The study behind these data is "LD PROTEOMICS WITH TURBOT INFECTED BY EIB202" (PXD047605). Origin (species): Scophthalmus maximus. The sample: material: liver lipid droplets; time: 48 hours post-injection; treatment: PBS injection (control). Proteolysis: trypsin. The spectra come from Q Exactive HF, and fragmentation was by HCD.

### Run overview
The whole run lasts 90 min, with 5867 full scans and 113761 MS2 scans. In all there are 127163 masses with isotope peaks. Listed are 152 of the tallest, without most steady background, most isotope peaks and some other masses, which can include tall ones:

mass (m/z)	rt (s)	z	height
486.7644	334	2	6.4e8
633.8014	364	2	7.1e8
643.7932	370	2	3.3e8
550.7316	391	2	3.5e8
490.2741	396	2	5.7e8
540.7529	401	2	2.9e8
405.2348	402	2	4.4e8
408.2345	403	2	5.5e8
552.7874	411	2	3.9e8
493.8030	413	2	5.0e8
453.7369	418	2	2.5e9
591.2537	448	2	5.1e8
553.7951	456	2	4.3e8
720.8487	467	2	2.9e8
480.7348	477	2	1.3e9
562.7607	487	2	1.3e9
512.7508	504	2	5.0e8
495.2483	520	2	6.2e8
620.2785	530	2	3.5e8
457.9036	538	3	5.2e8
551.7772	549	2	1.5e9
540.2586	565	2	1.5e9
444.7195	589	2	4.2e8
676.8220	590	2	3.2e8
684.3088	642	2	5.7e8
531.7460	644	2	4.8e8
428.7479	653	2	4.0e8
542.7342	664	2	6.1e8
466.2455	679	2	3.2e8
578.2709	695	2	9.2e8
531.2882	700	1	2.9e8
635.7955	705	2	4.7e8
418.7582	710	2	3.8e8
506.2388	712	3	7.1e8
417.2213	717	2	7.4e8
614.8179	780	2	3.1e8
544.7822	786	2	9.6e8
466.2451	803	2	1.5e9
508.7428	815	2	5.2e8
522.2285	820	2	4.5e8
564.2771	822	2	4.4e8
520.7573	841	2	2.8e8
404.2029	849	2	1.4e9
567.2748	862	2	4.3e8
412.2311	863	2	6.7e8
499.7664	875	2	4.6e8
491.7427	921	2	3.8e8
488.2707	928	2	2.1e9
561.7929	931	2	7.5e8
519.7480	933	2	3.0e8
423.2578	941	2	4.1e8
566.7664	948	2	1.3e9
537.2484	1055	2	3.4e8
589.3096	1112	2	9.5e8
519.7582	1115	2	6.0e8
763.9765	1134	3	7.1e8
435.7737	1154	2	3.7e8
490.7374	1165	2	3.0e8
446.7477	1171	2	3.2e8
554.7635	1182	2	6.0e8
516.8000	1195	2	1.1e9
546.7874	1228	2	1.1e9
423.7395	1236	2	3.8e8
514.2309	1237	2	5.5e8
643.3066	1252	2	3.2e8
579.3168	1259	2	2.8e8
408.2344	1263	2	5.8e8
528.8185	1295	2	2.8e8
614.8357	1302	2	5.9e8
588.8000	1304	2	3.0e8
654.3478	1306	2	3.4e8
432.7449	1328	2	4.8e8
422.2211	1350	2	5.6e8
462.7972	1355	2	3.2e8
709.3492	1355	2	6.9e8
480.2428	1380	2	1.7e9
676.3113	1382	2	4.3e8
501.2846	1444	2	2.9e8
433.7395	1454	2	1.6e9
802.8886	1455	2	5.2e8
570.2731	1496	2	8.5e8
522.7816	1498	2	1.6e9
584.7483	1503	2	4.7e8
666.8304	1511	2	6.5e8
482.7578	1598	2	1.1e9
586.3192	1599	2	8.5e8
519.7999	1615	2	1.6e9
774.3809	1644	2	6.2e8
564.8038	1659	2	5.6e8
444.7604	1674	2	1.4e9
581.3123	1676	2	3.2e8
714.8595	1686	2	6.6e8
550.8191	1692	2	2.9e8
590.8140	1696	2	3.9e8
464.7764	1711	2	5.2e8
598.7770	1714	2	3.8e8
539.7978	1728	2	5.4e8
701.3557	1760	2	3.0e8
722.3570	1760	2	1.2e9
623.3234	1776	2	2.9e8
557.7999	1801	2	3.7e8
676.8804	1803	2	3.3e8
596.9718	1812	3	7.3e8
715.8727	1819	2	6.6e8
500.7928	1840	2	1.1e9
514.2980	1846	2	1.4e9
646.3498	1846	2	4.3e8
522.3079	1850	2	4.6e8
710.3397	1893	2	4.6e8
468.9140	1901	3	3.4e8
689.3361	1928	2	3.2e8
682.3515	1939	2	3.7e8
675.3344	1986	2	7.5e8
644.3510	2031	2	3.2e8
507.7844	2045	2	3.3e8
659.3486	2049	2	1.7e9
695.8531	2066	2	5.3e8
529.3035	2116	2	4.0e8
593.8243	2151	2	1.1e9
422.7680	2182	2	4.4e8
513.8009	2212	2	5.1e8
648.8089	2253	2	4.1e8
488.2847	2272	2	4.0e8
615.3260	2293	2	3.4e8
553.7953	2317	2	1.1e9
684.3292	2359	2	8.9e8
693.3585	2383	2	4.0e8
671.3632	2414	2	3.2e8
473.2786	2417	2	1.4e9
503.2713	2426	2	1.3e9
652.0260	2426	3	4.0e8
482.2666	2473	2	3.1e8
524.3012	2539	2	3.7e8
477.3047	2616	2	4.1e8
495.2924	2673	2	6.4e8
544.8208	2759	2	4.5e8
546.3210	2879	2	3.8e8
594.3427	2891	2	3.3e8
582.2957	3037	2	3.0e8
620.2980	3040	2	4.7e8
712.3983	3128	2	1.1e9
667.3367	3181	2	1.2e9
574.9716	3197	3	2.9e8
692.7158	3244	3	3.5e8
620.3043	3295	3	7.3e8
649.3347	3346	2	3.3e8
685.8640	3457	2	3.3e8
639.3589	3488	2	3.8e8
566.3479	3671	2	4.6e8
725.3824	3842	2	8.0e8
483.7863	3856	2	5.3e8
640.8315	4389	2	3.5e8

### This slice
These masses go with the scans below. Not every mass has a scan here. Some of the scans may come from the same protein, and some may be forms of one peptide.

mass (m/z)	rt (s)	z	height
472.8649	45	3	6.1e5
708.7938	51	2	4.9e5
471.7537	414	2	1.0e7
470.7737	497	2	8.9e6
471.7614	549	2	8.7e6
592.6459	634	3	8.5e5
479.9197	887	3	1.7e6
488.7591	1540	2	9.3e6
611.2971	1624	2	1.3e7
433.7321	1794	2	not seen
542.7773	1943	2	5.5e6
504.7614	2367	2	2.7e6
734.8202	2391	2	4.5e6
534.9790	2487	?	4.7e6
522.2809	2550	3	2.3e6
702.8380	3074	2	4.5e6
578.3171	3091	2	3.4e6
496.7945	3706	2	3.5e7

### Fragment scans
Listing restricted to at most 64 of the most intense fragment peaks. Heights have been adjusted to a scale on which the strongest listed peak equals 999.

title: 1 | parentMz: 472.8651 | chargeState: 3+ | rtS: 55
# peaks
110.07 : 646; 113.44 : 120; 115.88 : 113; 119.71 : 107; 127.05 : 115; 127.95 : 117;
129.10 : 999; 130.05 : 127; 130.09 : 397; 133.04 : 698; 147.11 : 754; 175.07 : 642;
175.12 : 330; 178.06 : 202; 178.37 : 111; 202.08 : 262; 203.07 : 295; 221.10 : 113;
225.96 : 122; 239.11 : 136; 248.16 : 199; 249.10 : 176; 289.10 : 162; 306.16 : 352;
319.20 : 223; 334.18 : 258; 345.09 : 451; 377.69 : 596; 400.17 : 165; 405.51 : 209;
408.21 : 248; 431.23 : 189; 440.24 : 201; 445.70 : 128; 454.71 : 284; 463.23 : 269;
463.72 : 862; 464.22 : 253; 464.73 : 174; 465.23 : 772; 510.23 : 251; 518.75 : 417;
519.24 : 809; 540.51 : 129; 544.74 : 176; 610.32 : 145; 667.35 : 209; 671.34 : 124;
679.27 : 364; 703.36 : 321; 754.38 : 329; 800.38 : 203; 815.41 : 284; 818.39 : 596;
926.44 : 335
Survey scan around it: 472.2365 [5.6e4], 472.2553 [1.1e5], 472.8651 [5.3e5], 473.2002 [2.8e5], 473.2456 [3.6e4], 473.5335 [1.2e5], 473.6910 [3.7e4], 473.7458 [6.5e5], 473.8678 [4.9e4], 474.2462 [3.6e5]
Proposed peptide: DSC[+57.0215]QGDSGGPHATK (prob. 99%)
Labelled peaks: y_1 (147.11) | y_2 (248.16) | y_3 (319.20) | y_6 (610.32) | y_7 (667.35) | y_7^2+ (334.18) | y_8 (754.38) | y_8^2+ (377.69) | y_10 (926.44) | y_10^2+ (463.72) | y_12^3+ (405.51) | b_2 (203.07) | y_1-H2O (129.10) | y_1-NH3 (130.09) | y_10-H2O^2+ (454.71) | y_11-H2O^2+ (518.75) | y_11-NH3^2+ (519.24) | b_3-H2O (345.09) | a_2 (175.07) | SGG internal (202.08) | C[+57.0215]Q internal (289.10) | Imm-H (110.07) | Imm-C(cam) (133.04)
Apparently also in the isolation window: KDQGELEK/2 at m/z 473.75, with b_6 (671.34) | y_6 (703.36) | b_7 (800.38) | y_7 (818.39)

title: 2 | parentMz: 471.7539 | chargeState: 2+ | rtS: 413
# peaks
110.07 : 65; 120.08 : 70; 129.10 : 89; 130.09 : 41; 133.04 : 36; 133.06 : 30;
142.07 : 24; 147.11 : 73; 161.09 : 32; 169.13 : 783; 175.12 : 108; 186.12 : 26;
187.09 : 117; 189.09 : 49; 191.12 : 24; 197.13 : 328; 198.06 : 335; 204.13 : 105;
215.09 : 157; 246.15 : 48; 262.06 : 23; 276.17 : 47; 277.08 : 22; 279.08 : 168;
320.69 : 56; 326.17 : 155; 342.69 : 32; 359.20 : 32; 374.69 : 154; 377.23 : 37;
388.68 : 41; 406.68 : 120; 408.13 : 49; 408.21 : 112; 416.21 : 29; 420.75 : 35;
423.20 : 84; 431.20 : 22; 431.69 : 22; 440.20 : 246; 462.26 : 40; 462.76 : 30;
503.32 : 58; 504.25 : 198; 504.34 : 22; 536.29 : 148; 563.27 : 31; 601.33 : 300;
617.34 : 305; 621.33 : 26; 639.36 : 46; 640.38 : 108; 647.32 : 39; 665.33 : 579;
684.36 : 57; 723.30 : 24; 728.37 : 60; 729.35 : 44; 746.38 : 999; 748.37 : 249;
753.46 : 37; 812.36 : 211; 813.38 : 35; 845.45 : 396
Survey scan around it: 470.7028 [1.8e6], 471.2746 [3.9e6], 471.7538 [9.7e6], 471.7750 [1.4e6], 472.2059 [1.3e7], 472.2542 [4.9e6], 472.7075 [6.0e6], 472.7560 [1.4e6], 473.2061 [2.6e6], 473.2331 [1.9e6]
Proposed peptide: PVELSNQR (prob. 99%)
Labelled peaks: y_1 (175.12) | y_4 (504.25) | y_5 (617.34) | y_6 (746.38) | y_7 (845.45) | b_2 (197.13) | b_3 (326.17) | y_6-H2O (728.37) | y_6-NH3 (729.35) | a_2 (169.13)

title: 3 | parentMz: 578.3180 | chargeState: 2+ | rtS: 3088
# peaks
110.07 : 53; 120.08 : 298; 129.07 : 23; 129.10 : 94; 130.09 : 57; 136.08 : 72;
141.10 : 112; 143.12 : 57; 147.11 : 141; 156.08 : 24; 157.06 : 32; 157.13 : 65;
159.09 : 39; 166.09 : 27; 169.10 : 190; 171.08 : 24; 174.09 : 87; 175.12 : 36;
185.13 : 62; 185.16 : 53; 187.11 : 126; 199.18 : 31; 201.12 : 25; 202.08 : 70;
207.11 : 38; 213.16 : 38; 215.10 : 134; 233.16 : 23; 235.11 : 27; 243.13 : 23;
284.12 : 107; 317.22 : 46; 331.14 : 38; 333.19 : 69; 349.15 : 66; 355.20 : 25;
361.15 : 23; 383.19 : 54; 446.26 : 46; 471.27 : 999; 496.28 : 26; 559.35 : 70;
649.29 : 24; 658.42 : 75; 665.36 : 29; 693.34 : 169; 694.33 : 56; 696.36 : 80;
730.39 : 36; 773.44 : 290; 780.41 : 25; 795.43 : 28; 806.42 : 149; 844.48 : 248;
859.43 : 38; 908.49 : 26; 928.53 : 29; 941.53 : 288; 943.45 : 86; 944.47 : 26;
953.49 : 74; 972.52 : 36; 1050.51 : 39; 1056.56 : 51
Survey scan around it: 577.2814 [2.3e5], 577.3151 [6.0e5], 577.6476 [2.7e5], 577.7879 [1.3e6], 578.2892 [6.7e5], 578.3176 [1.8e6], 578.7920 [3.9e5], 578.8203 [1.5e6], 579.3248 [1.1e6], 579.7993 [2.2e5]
Proposed peptide: VDPADVLEAVK (prob. 99%)
Labelled peaks: y_1 (147.11) | y_3 (317.22) | y_4 (446.26) | y_5 (559.35) | y_6 (658.42) | y_7 (773.44) | y_8 (844.48) | y_9 (941.53) | y_9^2+ (471.27) | y_10 (1056.56) | b_2 (215.10) | b_4 (383.19) | y_1-H2O (129.10) | y_1-NH3 (130.09) | a_2 (187.11) | a_4 (355.20) | PA-CO internal (141.10) | PA internal (169.10) | VL-CO internal (185.16) | VL internal (213.16) | LE internal (243.13) | DPA internal (284.12) | PADVL internal (496.28)
Apparently also in the isolation window: NSFISC[+57.0215]IWK/2 at m/z 577.79, with b_2 (202.08) | y_2 (333.19) | b_3 (349.15) | y_5 (693.34) | y_6 (806.42) | y_7 (953.49)

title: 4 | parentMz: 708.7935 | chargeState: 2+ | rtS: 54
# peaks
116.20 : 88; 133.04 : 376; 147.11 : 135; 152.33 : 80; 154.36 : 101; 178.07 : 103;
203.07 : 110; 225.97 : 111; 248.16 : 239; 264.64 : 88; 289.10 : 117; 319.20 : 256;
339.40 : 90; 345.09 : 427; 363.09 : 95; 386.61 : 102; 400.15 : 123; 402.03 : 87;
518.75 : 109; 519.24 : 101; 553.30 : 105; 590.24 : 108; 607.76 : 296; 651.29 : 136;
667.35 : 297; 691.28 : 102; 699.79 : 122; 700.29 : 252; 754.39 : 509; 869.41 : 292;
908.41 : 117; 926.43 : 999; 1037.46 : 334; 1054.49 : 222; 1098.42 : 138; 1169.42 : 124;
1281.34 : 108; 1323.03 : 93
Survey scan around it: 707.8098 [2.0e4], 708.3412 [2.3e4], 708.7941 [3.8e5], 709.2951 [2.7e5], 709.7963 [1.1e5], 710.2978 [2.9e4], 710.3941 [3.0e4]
Same neutral mass as scan 1, at another charge and at about the same time. The peaks in common include scan 1's b_2, y_1, y_2, y_3, y_7, y_8 and y_10.
Proposed peptide: DSC[+57.0215]QGDSGGPHATK (prob. 99%)
Labelled peaks: y_1 (147.11) | y_2 (248.16) | y_3 (319.20) | y_7 (667.35) | y_8 (754.39) | y_9 (869.41) | y_10 (926.43) | y_11 (1054.49) | y_12^2+ (607.76) | y_13^2+ (651.29) | b_2 (203.07) | b_3 (363.09) | b_12 (1169.42) | y_11-NH3 (1037.46) | y_11-H2O^2+ (518.75) | y_11-NH3^2+ (519.24) | b_3-H2O (345.09) | precursor-H2O^2+ (699.79) | precursor-NH3^2+ (700.29) | C[+57.0215]Q internal (289.10) | Imm-C(cam) (133.04)

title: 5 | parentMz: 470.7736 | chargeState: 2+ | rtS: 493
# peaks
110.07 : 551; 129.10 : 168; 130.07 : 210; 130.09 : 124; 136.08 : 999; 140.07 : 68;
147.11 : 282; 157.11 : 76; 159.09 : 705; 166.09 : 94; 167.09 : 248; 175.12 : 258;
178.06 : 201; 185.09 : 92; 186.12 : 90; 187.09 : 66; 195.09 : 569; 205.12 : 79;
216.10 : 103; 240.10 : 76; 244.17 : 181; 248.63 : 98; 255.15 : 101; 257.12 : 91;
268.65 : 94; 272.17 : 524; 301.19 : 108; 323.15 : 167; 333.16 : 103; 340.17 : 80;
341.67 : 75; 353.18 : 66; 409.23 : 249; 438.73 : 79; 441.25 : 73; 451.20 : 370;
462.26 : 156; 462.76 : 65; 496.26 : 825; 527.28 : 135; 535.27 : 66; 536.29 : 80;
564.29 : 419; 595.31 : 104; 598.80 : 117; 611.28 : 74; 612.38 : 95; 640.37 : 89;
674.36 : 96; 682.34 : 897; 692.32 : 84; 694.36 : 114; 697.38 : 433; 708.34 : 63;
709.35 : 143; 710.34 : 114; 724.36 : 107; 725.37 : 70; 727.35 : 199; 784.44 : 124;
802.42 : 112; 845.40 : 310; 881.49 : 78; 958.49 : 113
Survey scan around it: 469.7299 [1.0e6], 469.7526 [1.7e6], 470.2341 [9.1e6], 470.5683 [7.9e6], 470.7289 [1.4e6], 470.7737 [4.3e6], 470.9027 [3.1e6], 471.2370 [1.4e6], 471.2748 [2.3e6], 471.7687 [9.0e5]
Proposed peptide: RPIC[+57.0215]LGPK (prob. 60%); RPIC[+57.0215]IGPK (prob. 30%)
Labelled peaks for the leading candidate: y_1 (147.11) | y_2 (244.17) | y_3 (301.19) | y_7 (784.44) | b_4 (527.28) | b_5 (640.37) | b_6 (697.38) | y_1-H2O (129.10) | y_1-NH3 (130.09) | precursor-NH3^2+ (462.26)

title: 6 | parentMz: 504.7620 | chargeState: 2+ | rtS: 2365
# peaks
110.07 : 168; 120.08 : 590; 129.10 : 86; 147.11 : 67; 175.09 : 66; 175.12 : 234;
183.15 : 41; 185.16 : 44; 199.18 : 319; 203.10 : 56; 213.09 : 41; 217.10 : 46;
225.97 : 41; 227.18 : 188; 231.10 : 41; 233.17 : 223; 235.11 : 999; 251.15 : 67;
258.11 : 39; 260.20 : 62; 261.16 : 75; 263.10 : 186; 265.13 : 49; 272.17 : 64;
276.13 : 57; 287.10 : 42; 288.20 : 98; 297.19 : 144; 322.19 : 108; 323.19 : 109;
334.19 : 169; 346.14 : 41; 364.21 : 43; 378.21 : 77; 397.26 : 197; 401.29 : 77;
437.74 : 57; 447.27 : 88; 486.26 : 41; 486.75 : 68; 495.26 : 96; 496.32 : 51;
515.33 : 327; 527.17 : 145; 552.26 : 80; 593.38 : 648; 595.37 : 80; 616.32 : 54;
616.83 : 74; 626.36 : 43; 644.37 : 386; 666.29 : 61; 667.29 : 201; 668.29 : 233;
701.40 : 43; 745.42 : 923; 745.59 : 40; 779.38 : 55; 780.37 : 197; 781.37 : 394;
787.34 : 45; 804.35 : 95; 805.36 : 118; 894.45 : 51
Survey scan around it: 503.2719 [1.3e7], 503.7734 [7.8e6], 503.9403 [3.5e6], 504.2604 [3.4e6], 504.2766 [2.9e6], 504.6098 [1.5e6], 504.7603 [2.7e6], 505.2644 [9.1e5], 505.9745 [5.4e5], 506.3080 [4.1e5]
Proposed peptide: DFTENILR as its M+1 isotope (prob. 99%)
Labelled peaks: y_1 (175.12) | y_2 (288.20) | y_3 (401.29) | y_4 (515.33) | y_5 (644.37) | y_6 (745.42) | b_2 (263.10) | y_5-H2O (626.36) | y_6-H2O^2+ (364.21) | y_7-H2O^2+ (437.74) | b_3-H2O (346.14) | a_2 (235.11) | precursor-H2O^2+ (495.26) | IL-CO internal (199.18) | TE-CO internal (203.10) | TE-H2O internal (213.09) | IL internal (227.18) | TE internal (231.10) | Imm-F (120.08)

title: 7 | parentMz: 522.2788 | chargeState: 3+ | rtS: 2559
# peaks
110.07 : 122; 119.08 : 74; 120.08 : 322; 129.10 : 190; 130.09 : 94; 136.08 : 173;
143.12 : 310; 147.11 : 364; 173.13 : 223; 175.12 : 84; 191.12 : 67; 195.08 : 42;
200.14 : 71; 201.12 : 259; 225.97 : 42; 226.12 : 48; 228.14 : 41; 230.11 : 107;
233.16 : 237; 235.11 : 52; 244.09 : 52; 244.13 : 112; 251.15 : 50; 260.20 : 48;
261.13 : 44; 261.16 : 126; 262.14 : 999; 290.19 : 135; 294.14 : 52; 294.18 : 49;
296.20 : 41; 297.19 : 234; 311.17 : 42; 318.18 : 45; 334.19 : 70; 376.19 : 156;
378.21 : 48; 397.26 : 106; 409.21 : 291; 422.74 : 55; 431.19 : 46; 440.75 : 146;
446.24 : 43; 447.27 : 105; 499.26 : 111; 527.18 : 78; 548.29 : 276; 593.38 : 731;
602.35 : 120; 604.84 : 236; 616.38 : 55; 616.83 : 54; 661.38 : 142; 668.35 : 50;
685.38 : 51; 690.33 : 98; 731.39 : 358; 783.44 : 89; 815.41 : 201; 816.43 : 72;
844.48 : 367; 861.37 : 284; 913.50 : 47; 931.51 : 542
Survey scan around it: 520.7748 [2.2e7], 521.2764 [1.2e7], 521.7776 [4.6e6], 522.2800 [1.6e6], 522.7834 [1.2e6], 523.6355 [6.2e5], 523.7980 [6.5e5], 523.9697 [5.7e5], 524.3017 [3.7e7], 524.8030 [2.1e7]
Proposed peptide: unidentified

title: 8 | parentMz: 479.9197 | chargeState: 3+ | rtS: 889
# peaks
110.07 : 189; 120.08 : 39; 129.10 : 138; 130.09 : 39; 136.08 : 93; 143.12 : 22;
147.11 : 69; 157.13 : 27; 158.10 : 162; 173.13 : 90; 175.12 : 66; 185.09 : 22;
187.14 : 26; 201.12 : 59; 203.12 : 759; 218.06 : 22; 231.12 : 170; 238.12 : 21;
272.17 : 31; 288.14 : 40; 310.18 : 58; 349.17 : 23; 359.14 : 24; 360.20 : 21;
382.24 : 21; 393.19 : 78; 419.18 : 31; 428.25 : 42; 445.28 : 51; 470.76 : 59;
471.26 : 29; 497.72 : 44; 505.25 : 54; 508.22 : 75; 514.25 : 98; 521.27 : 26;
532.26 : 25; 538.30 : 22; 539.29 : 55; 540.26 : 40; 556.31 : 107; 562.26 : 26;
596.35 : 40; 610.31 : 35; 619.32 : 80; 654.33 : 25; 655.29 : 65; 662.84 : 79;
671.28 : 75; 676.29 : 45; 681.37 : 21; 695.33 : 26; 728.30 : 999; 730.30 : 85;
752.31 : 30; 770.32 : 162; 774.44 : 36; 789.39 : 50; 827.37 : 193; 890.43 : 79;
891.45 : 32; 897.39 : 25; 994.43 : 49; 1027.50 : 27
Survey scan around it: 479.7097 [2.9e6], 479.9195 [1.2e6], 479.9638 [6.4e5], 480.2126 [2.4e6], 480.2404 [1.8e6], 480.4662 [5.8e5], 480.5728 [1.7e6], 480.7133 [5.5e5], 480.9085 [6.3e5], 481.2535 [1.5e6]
Proposed peptide: ISPLHTLNSDNAR (prob. 99%)
Labelled peaks: y_1 (175.12) | y_3 (360.20) | y_5 (562.26) | y_6 (676.29) | y_7 (789.39) | y_8 (890.43) | y_9 (1027.50) | y_9^2+ (514.25) | y_11^2+ (619.32) | y_12^2+ (662.84) | b_2 (201.12) | y_9-H2O^2+ (505.25) | y_11-H2O^2+ (610.31) | y_12-NH3^2+ (654.33) | a_2 (173.13) | Imm-H (110.07)
Apparently also in the isolation window: MVGYDMSR/2 at m/z 479.71, with b_2 (231.12) | b_3 (288.14) | y_3 (393.19) | y_4 (508.22) | y_5 (671.28) | y_6 (728.30) | y_7 (827.37)

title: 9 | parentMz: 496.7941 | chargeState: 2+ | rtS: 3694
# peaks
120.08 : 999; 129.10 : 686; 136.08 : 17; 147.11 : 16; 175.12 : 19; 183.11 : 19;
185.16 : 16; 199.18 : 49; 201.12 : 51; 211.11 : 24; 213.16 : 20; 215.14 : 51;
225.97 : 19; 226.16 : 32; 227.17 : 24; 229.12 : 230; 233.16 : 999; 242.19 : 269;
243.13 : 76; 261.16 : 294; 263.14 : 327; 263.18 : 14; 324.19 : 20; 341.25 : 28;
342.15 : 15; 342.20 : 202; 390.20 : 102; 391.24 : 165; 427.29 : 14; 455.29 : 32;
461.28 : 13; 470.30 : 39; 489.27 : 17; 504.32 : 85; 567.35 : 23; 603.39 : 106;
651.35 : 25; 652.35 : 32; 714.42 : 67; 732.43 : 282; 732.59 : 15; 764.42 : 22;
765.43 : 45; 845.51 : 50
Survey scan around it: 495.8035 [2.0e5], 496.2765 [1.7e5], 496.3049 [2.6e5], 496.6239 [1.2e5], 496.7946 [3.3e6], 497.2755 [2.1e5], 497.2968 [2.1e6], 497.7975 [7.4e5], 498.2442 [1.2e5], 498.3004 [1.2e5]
Proposed peptide: no confident match

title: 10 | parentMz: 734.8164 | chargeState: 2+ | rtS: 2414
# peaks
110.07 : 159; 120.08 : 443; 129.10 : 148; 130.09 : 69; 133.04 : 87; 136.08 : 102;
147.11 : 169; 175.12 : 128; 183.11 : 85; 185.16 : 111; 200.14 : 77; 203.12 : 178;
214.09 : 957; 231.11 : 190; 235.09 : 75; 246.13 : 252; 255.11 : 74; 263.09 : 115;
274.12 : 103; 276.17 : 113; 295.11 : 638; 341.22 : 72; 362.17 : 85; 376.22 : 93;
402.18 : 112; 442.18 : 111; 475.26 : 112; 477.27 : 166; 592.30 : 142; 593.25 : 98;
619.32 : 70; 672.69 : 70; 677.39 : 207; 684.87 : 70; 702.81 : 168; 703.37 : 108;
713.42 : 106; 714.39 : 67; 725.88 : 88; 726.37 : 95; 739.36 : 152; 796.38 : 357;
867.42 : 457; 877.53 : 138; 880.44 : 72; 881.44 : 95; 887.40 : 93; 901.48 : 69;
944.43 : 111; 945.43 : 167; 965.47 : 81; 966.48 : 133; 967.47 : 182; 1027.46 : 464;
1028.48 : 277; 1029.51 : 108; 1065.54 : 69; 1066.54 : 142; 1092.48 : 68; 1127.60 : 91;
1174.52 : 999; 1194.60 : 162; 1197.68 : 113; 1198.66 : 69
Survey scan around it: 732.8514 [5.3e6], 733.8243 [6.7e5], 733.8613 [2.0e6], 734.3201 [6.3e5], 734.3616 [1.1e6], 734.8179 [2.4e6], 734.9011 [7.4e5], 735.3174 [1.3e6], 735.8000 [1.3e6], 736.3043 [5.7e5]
Proposed peptide: FM[+15.9949]FC[+57.0215]AGFDTTQK (prob. 99%)
Labelled peaks: y_1 (147.11) | y_3 (376.22) | y_4 (477.27) | y_5 (592.30) | y_6 (739.36) | y_7 (796.38) | y_8 (867.42) | y_9 (1027.46) | y_10 (1174.52) | b_2 (295.11) | b_3 (442.18) | y_1-H2O (129.10) | y_1-NH3 (130.09) | b_2-CH4SO (231.11) | precursor-CH4SO^2+ (702.81) | Imm-F (120.08) | Imm-C(cam) (133.04)

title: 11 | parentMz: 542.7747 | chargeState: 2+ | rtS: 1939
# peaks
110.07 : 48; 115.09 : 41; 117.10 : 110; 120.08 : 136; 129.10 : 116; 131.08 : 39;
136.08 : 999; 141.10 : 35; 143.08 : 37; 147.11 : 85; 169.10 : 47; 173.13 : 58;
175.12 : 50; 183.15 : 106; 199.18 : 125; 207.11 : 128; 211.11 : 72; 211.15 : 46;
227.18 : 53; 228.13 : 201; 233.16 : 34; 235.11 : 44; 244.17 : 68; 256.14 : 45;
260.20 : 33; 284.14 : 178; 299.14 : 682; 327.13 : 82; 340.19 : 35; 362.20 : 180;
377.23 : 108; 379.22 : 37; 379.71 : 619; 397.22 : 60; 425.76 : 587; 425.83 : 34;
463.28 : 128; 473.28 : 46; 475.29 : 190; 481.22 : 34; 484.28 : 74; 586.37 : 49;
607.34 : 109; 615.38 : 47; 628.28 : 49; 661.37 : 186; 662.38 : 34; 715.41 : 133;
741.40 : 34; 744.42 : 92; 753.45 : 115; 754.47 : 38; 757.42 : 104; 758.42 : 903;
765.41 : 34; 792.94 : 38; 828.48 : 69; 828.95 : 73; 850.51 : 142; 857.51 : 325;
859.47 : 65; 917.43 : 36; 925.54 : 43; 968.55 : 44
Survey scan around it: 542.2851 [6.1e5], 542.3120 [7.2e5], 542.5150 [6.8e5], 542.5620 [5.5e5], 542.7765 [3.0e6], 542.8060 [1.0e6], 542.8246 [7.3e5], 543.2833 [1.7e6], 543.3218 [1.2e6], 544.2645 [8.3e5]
Proposed peptide: YYPWISQK (prob. 99%)
Labelled peaks: y_1 (147.11) | y_3 (362.20) | y_4 (475.29) | y_5 (661.37) | y_6 (758.42) | y_6^2+ (379.71) | b_2 (327.13) | y_1-H2O (129.10) | a_2 (299.14) | PW-CO internal (256.14) | PW internal (284.14) | PWI internal (397.22) | Imm-Y (136.08)

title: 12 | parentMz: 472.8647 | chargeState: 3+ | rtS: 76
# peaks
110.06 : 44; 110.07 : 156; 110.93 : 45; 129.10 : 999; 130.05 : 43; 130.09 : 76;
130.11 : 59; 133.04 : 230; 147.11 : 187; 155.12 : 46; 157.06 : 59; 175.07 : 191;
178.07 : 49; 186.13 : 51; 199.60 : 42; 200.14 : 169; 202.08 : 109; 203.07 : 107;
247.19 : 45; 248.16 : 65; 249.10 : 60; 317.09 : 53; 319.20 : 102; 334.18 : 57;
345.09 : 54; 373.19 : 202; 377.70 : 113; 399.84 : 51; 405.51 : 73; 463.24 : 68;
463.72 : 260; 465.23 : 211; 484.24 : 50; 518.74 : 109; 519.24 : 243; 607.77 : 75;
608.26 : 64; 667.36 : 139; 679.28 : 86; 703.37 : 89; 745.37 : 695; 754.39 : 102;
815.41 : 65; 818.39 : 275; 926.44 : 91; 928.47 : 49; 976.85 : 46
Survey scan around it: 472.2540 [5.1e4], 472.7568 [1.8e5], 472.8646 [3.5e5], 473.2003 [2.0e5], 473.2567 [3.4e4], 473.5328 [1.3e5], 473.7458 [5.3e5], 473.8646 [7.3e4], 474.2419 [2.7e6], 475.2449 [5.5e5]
The same neutral mass as scan 4, at another charge and at about the same time. Recurring here: scan 4's b_2, y_1, y_2, y_3, y_7, y_8, y_10 and y_12^2+.
Proposed peptide: DSC[+57.0215]QGDSGGPHATK (prob. 99%)
Labelled peaks: y_1 (147.11) | y_2 (248.16) | y_3 (319.20) | y_7 (667.36) | y_7^2+ (334.18) | y_8 (754.39) | y_8^2+ (377.70) | y_10 (926.44) | y_10^2+ (463.72) | y_12^2+ (607.77) | y_12^3+ (405.51) | b_2 (203.07) | y_1-H2O (129.10) | y_1-NH3 (130.09) | y_11-H2O^2+ (518.74) | y_11-NH3^2+ (519.24) | b_3-H2O (345.09) | a_2 (175.07) | SGG internal (202.08) | Imm-H (110.07) | Imm-C(cam) (133.04) | y_1-H2O iso1 (130.11)

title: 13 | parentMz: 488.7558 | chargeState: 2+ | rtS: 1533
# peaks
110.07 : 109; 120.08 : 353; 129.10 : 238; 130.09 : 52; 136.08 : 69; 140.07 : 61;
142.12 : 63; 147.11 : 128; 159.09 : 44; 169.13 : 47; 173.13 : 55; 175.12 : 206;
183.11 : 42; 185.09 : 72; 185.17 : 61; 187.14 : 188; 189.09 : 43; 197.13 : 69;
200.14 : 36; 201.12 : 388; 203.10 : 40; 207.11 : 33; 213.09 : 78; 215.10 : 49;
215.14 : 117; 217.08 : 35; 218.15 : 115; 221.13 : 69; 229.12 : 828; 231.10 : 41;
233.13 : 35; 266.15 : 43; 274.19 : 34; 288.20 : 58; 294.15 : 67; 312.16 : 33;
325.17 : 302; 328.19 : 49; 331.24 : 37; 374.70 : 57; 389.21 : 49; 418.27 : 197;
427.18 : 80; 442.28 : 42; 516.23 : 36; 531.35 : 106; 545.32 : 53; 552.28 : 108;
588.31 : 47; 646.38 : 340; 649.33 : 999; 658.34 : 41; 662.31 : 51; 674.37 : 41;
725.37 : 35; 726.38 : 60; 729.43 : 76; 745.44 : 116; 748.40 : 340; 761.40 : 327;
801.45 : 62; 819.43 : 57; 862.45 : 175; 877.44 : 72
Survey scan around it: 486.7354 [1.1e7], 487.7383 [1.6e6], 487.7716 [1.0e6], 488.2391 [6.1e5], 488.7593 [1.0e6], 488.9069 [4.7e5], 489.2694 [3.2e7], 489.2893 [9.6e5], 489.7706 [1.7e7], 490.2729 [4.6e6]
Proposed peptide: VEVPYVDR (prob. 90%)
Labelled peaks: y_1 (175.12) | y_3 (389.21) | y_4 (552.28) | y_5 (649.33) | y_5^2+ (325.17) | y_6 (748.40) | y_6^2+ (374.70) | y_7 (877.44) | b_2 (229.12) | b_3 (328.19) | b_5 (588.31) | a_2 (201.12) | VP-CO internal (169.13) | VP internal (197.13) | VD internal (215.10) | Imm-Y (136.08)

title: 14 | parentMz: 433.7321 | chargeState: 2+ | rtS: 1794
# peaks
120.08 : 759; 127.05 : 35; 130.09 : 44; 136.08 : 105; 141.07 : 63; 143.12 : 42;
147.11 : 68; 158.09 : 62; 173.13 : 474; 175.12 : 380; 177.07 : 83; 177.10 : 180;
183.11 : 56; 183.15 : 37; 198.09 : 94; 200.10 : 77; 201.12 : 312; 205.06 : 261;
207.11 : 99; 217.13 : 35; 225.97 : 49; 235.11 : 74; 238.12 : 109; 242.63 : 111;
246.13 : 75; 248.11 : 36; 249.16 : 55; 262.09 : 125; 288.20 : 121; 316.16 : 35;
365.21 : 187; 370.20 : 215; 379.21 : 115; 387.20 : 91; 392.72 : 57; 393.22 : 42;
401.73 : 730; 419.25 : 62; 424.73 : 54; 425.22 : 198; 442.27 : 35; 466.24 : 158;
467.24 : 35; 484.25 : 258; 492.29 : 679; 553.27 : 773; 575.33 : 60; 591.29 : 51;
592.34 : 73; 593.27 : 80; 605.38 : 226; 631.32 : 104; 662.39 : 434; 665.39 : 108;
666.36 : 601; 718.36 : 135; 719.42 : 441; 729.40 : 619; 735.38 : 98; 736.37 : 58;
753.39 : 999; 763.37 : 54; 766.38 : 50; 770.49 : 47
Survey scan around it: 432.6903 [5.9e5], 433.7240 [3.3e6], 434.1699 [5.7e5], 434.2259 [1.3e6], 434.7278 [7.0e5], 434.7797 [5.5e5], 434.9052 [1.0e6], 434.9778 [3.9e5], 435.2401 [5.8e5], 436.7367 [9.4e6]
Proposed peptide: M[+15.9949]GGLGFIR (prob. 99%)
Labelled peaks: y_1 (175.12) | y_2 (288.20) | y_4 (492.29) | y_5 (605.38) | y_6 (662.39) | y_7 (719.42) | b_2 (205.06) | b_3 (262.09) | y_1-NH3 (158.09) | b_2-CH4SO (141.07) | b_3-CH4SO (198.09) | a_2 (177.07) | precursor-CH4SO^2+ (401.73) | precursor-H2O^2+ (424.73) | precursor-NH3^2+ (425.22) | Imm-F (120.08)

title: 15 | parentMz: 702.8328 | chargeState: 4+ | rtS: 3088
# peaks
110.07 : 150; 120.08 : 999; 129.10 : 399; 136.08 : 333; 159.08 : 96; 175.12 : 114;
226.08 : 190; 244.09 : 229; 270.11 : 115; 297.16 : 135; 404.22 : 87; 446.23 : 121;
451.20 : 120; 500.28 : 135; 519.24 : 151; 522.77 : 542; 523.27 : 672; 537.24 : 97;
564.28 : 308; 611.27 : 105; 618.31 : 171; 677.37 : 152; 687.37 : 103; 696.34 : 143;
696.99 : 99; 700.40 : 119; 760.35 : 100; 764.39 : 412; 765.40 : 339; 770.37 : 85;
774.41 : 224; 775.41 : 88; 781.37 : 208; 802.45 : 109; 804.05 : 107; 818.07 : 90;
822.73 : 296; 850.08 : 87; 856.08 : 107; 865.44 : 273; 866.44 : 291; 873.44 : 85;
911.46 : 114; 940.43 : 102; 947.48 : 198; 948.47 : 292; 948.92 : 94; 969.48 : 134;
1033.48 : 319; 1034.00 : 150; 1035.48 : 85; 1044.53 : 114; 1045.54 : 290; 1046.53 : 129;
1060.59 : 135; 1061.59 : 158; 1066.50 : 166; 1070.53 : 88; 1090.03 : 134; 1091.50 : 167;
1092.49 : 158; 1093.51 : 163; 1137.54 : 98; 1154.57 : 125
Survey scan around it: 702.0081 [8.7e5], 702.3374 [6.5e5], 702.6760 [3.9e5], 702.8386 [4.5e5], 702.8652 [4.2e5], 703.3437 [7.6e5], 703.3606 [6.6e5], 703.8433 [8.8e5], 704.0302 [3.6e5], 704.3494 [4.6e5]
Proposed peptide: ENVGTEIEDFRPHFAGDIYVDEQK (prob. 90%)
Labelled peaks: y_3 (404.22) | y_4 (519.24) | y_5 (618.31) | y_6 (781.37) | y_9 (1066.50) | y_10 (1137.54) | y_15^2+ (911.46) | y_17^2+ (1033.48) | y_18^2+ (1090.03) | y_21^3+ (822.73) | b_2 (244.09) | y_1-H2O (129.10) | b_2-H2O (226.08) | b_17-H2O^2+ (948.92) | Imm-H (110.07) | Imm-F (120.08) | Imm-Y (136.08)

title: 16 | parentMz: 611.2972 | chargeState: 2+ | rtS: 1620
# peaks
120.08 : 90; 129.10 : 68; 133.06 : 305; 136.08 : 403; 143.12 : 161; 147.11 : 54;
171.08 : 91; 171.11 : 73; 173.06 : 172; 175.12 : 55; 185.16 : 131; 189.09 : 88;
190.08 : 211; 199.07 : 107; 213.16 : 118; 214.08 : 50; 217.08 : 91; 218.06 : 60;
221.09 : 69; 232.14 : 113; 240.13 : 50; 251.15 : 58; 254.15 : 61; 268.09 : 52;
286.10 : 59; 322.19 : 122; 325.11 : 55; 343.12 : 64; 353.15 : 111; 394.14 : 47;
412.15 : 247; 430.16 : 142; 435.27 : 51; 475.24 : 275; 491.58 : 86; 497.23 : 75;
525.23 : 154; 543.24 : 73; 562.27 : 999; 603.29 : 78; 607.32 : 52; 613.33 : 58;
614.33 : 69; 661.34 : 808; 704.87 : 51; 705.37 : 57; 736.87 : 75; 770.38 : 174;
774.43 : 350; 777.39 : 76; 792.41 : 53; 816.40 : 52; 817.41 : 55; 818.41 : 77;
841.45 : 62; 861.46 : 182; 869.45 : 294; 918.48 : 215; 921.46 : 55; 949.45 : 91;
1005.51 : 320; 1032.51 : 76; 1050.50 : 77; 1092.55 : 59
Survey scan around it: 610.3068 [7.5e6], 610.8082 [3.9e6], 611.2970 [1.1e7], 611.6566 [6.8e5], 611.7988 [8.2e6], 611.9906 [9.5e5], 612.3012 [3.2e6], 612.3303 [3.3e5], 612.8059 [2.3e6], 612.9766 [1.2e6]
Proposed peptide: ESSGSLVSGWGR (prob. 99%)
Labelled peaks: y_1 (175.12) | y_2 (232.14) | y_4 (475.24) | y_5 (562.27) | y_6 (661.34) | y_7 (774.43) | y_8 (861.46) | y_9 (918.48) | y_10 (1005.51) | b_2 (217.08) | b_2-H2O (199.07) | b_3-H2O (286.10) | b_4-H2O (343.12) | b_5-H2O (430.16) | b_6-H2O (543.24) | a_2 (189.09) | LV-CO internal (185.16) | LV internal (213.16)

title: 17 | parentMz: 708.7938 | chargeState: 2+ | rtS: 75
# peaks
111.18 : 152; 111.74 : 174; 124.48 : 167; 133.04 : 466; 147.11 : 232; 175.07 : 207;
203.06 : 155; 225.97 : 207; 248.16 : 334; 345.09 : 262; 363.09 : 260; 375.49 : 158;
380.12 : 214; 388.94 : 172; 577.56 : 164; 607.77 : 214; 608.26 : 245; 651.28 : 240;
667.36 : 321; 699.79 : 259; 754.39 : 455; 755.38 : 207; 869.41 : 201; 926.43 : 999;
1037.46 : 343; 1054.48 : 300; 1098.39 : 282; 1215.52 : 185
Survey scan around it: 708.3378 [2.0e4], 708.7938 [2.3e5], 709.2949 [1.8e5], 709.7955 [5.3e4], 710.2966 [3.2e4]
The same neutral mass as scan 1, in a different charge state and at about the same time. The peaks in common include scan 1's b_2, y_1, y_2, y_7, y_8 and y_10.
Proposed peptide: DSC[+57.0215]QGDSGGPHATK (prob. 99%)
Labelled peaks: y_1 (147.11) | y_2 (248.16) | y_7 (667.36) | y_8 (754.39) | y_9 (869.41) | y_10 (926.43) | y_11 (1054.48) | y_12^2+ (607.77) | y_13^2+ (651.28) | b_2 (203.06) | b_3 (363.09) | b_11 (1098.39) | y_11-NH3 (1037.46) | b_3-H2O (345.09) | a_2 (175.07) | precursor-H2O^2+ (699.79) | Imm-C(cam) (133.04)

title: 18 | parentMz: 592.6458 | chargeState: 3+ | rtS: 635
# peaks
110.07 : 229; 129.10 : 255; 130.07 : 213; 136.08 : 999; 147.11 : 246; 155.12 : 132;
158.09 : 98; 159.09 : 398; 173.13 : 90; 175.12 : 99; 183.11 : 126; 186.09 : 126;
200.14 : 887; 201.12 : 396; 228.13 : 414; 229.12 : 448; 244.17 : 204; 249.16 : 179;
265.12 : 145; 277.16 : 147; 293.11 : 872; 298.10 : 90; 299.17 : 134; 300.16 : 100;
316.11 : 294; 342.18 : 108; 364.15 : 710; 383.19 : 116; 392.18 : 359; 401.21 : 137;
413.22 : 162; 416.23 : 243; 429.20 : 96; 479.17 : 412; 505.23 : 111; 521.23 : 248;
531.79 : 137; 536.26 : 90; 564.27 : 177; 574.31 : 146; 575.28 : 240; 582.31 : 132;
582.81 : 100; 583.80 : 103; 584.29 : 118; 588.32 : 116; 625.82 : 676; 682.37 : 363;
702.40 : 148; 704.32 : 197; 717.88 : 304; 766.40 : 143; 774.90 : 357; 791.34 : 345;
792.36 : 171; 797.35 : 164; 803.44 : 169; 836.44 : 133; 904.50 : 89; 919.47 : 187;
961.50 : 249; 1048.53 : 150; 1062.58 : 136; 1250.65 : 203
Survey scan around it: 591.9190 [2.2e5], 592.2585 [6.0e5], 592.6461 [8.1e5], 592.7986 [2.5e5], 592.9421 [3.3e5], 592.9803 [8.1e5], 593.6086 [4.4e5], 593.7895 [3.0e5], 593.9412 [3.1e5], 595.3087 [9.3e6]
Proposed peptide: NLNAISTTGTTGTKPGSR (prob. 99%)
Labelled peaks: y_1 (175.12) | y_4 (416.23) | y_7 (702.40) | y_8 (803.44) | y_9 (904.50) | y_10 (961.50) | y_11 (1062.58) | y_11^2+ (531.79) | y_12^2+ (582.31) | y_13 (1250.65) | y_13^2+ (625.82) | y_14^2+ (682.37) | y_15^2+ (717.88) | y_16^2+ (774.90) | b_2 (228.13) | b_3 (342.18) | b_4 (413.22) | y_1-NH3 (158.09) | y_16-NH3^2+ (766.40) | a_2 (200.14) | LNA internal (299.17)

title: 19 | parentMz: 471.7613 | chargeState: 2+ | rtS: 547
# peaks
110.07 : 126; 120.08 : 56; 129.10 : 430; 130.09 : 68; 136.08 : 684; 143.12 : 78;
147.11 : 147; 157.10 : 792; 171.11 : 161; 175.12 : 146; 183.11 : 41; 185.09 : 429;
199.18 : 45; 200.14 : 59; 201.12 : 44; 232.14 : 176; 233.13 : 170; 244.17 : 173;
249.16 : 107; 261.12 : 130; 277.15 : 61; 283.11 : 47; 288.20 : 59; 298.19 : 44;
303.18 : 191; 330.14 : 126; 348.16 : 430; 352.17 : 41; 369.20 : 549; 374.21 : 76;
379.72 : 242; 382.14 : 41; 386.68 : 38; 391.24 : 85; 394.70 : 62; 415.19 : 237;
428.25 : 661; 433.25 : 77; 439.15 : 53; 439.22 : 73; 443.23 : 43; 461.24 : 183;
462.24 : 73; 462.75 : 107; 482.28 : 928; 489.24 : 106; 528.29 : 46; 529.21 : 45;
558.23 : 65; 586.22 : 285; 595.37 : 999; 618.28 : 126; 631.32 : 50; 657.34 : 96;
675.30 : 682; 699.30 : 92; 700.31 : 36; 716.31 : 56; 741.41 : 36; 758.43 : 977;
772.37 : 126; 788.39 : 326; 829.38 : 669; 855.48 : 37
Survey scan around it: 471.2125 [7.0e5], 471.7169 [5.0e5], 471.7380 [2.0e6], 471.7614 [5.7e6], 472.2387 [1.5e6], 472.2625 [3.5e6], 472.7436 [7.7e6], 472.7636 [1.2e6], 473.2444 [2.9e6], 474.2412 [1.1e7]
Proposed peptide: SPYLIHGR (prob. 99%)
Labelled peaks: y_1 (175.12) | y_2 (232.14) | y_3 (369.20) | y_4 (482.28) | y_5 (595.37) | y_5^2+ (298.19) | y_6 (758.43) | y_6^2+ (379.72) | y_7 (855.48) | y_7^2+ (428.25) | b_2 (185.09) | b_3 (348.16) | b_4 (461.24) | y_3-NH3 (352.17) | y_6-NH3 (741.41) | b_3-H2O (330.14) | b_4-H2O (443.23) | a_2 (157.10) | a_4 (433.25) | precursor-H2O^2+ (462.75) | PY-CO internal (233.13) | YL-CO internal (249.16) | PY internal (261.12) | YL internal (277.15) | PYL internal (374.21) | Imm-H (110.07) | Imm-Y (136.08)
Apparently also in the isolation window: GVLGEADQR/2 at m/z 472.74, with y_2 (303.18) | y_4 (489.24) | y_5 (618.28) | y_6 (675.30) | y_7 (788.39)

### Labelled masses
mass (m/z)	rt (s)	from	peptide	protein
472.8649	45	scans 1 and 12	DSC[+57.0215]QGDSGGPHATK	Coagulation factor IX (A0A2U9B7K1)
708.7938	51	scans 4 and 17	DSC[+57.0215]QGDSGGPHATK	Coagulation factor IX (A0A2U9B7K1)
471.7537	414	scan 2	PVELSNQR	Coagulation factor IX (A0A2U9B7K1)
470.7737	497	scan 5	RPIC[+57.0215]LGPK (I or L uncertain)	Coagulation factor IX (A0A2U9B7K1)
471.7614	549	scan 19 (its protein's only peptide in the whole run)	SPYLIHGR	MICOS complex subunit MIC10 (A0A6A4SQB5) (rests on one peptide)
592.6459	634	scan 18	NLNAISTTGTTGTKPGSR	Putative endoglin isoform 3 (A0A2U9CKS2)
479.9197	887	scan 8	ISPLHTLNSDNAR	Putative endoglin isoform 3 (A0A2U9CKS2)
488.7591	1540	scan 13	VEVPYVDR	Coagulation factor IX (A0A2U9B7K1)
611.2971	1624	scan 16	ESSGSLVSGWGR	Coagulation factor IX (A0A2U9B7K1)
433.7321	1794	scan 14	M[+15.9949]GGLGFIR	Peroxiredoxin-like 2A (A0A6A4S4P4)
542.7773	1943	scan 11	YYPWISQK	Coagulation factor IX (A0A2U9B7K1)
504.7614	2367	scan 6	DFTENILR as its M+1 isotope	Coagulation factor IX (A0A2U9B7K1)
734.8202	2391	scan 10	FM[+15.9949]FC[+57.0215]AGFDTTQK	Coagulation factor IX (A0A2U9B7K1)
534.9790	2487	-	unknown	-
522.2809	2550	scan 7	unknown	-
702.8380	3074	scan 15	ENVGTEIEDFRPHFAGDIYVDEQK	Peroxiredoxin-like 2A (A0A6A4S4P4)
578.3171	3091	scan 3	VDPADVLEAVK	Peroxiredoxin-like 2A (A0A6A4S4P4)
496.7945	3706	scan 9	unknown	-

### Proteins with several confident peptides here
- Scans 1, 2, 4, 5, 6, 10, 11, 12, 13, 16 and 17: 8 peptides of Coagulation factor IX (SMAX5B_006790, A0A2U9B7K1). These scans cover residues 419-454, 468-475, 489-514 and 546-553 of its 560 residues.
- Scans 3, 14 and 15: 3 peptides of Peroxiredoxin-like 2A (F2P81_020240, A0A6A4S4P4). These scans cover residues 192-215, 225-232 and 284-294 of its 300 residues.
- Scans 8 and 18: 2 peptides of Putative endoglin isoform 3 (SMAX5B_013978, A0A2U9CKS2). These scans cover residues 245-262 and 365-377 of its 607 residues.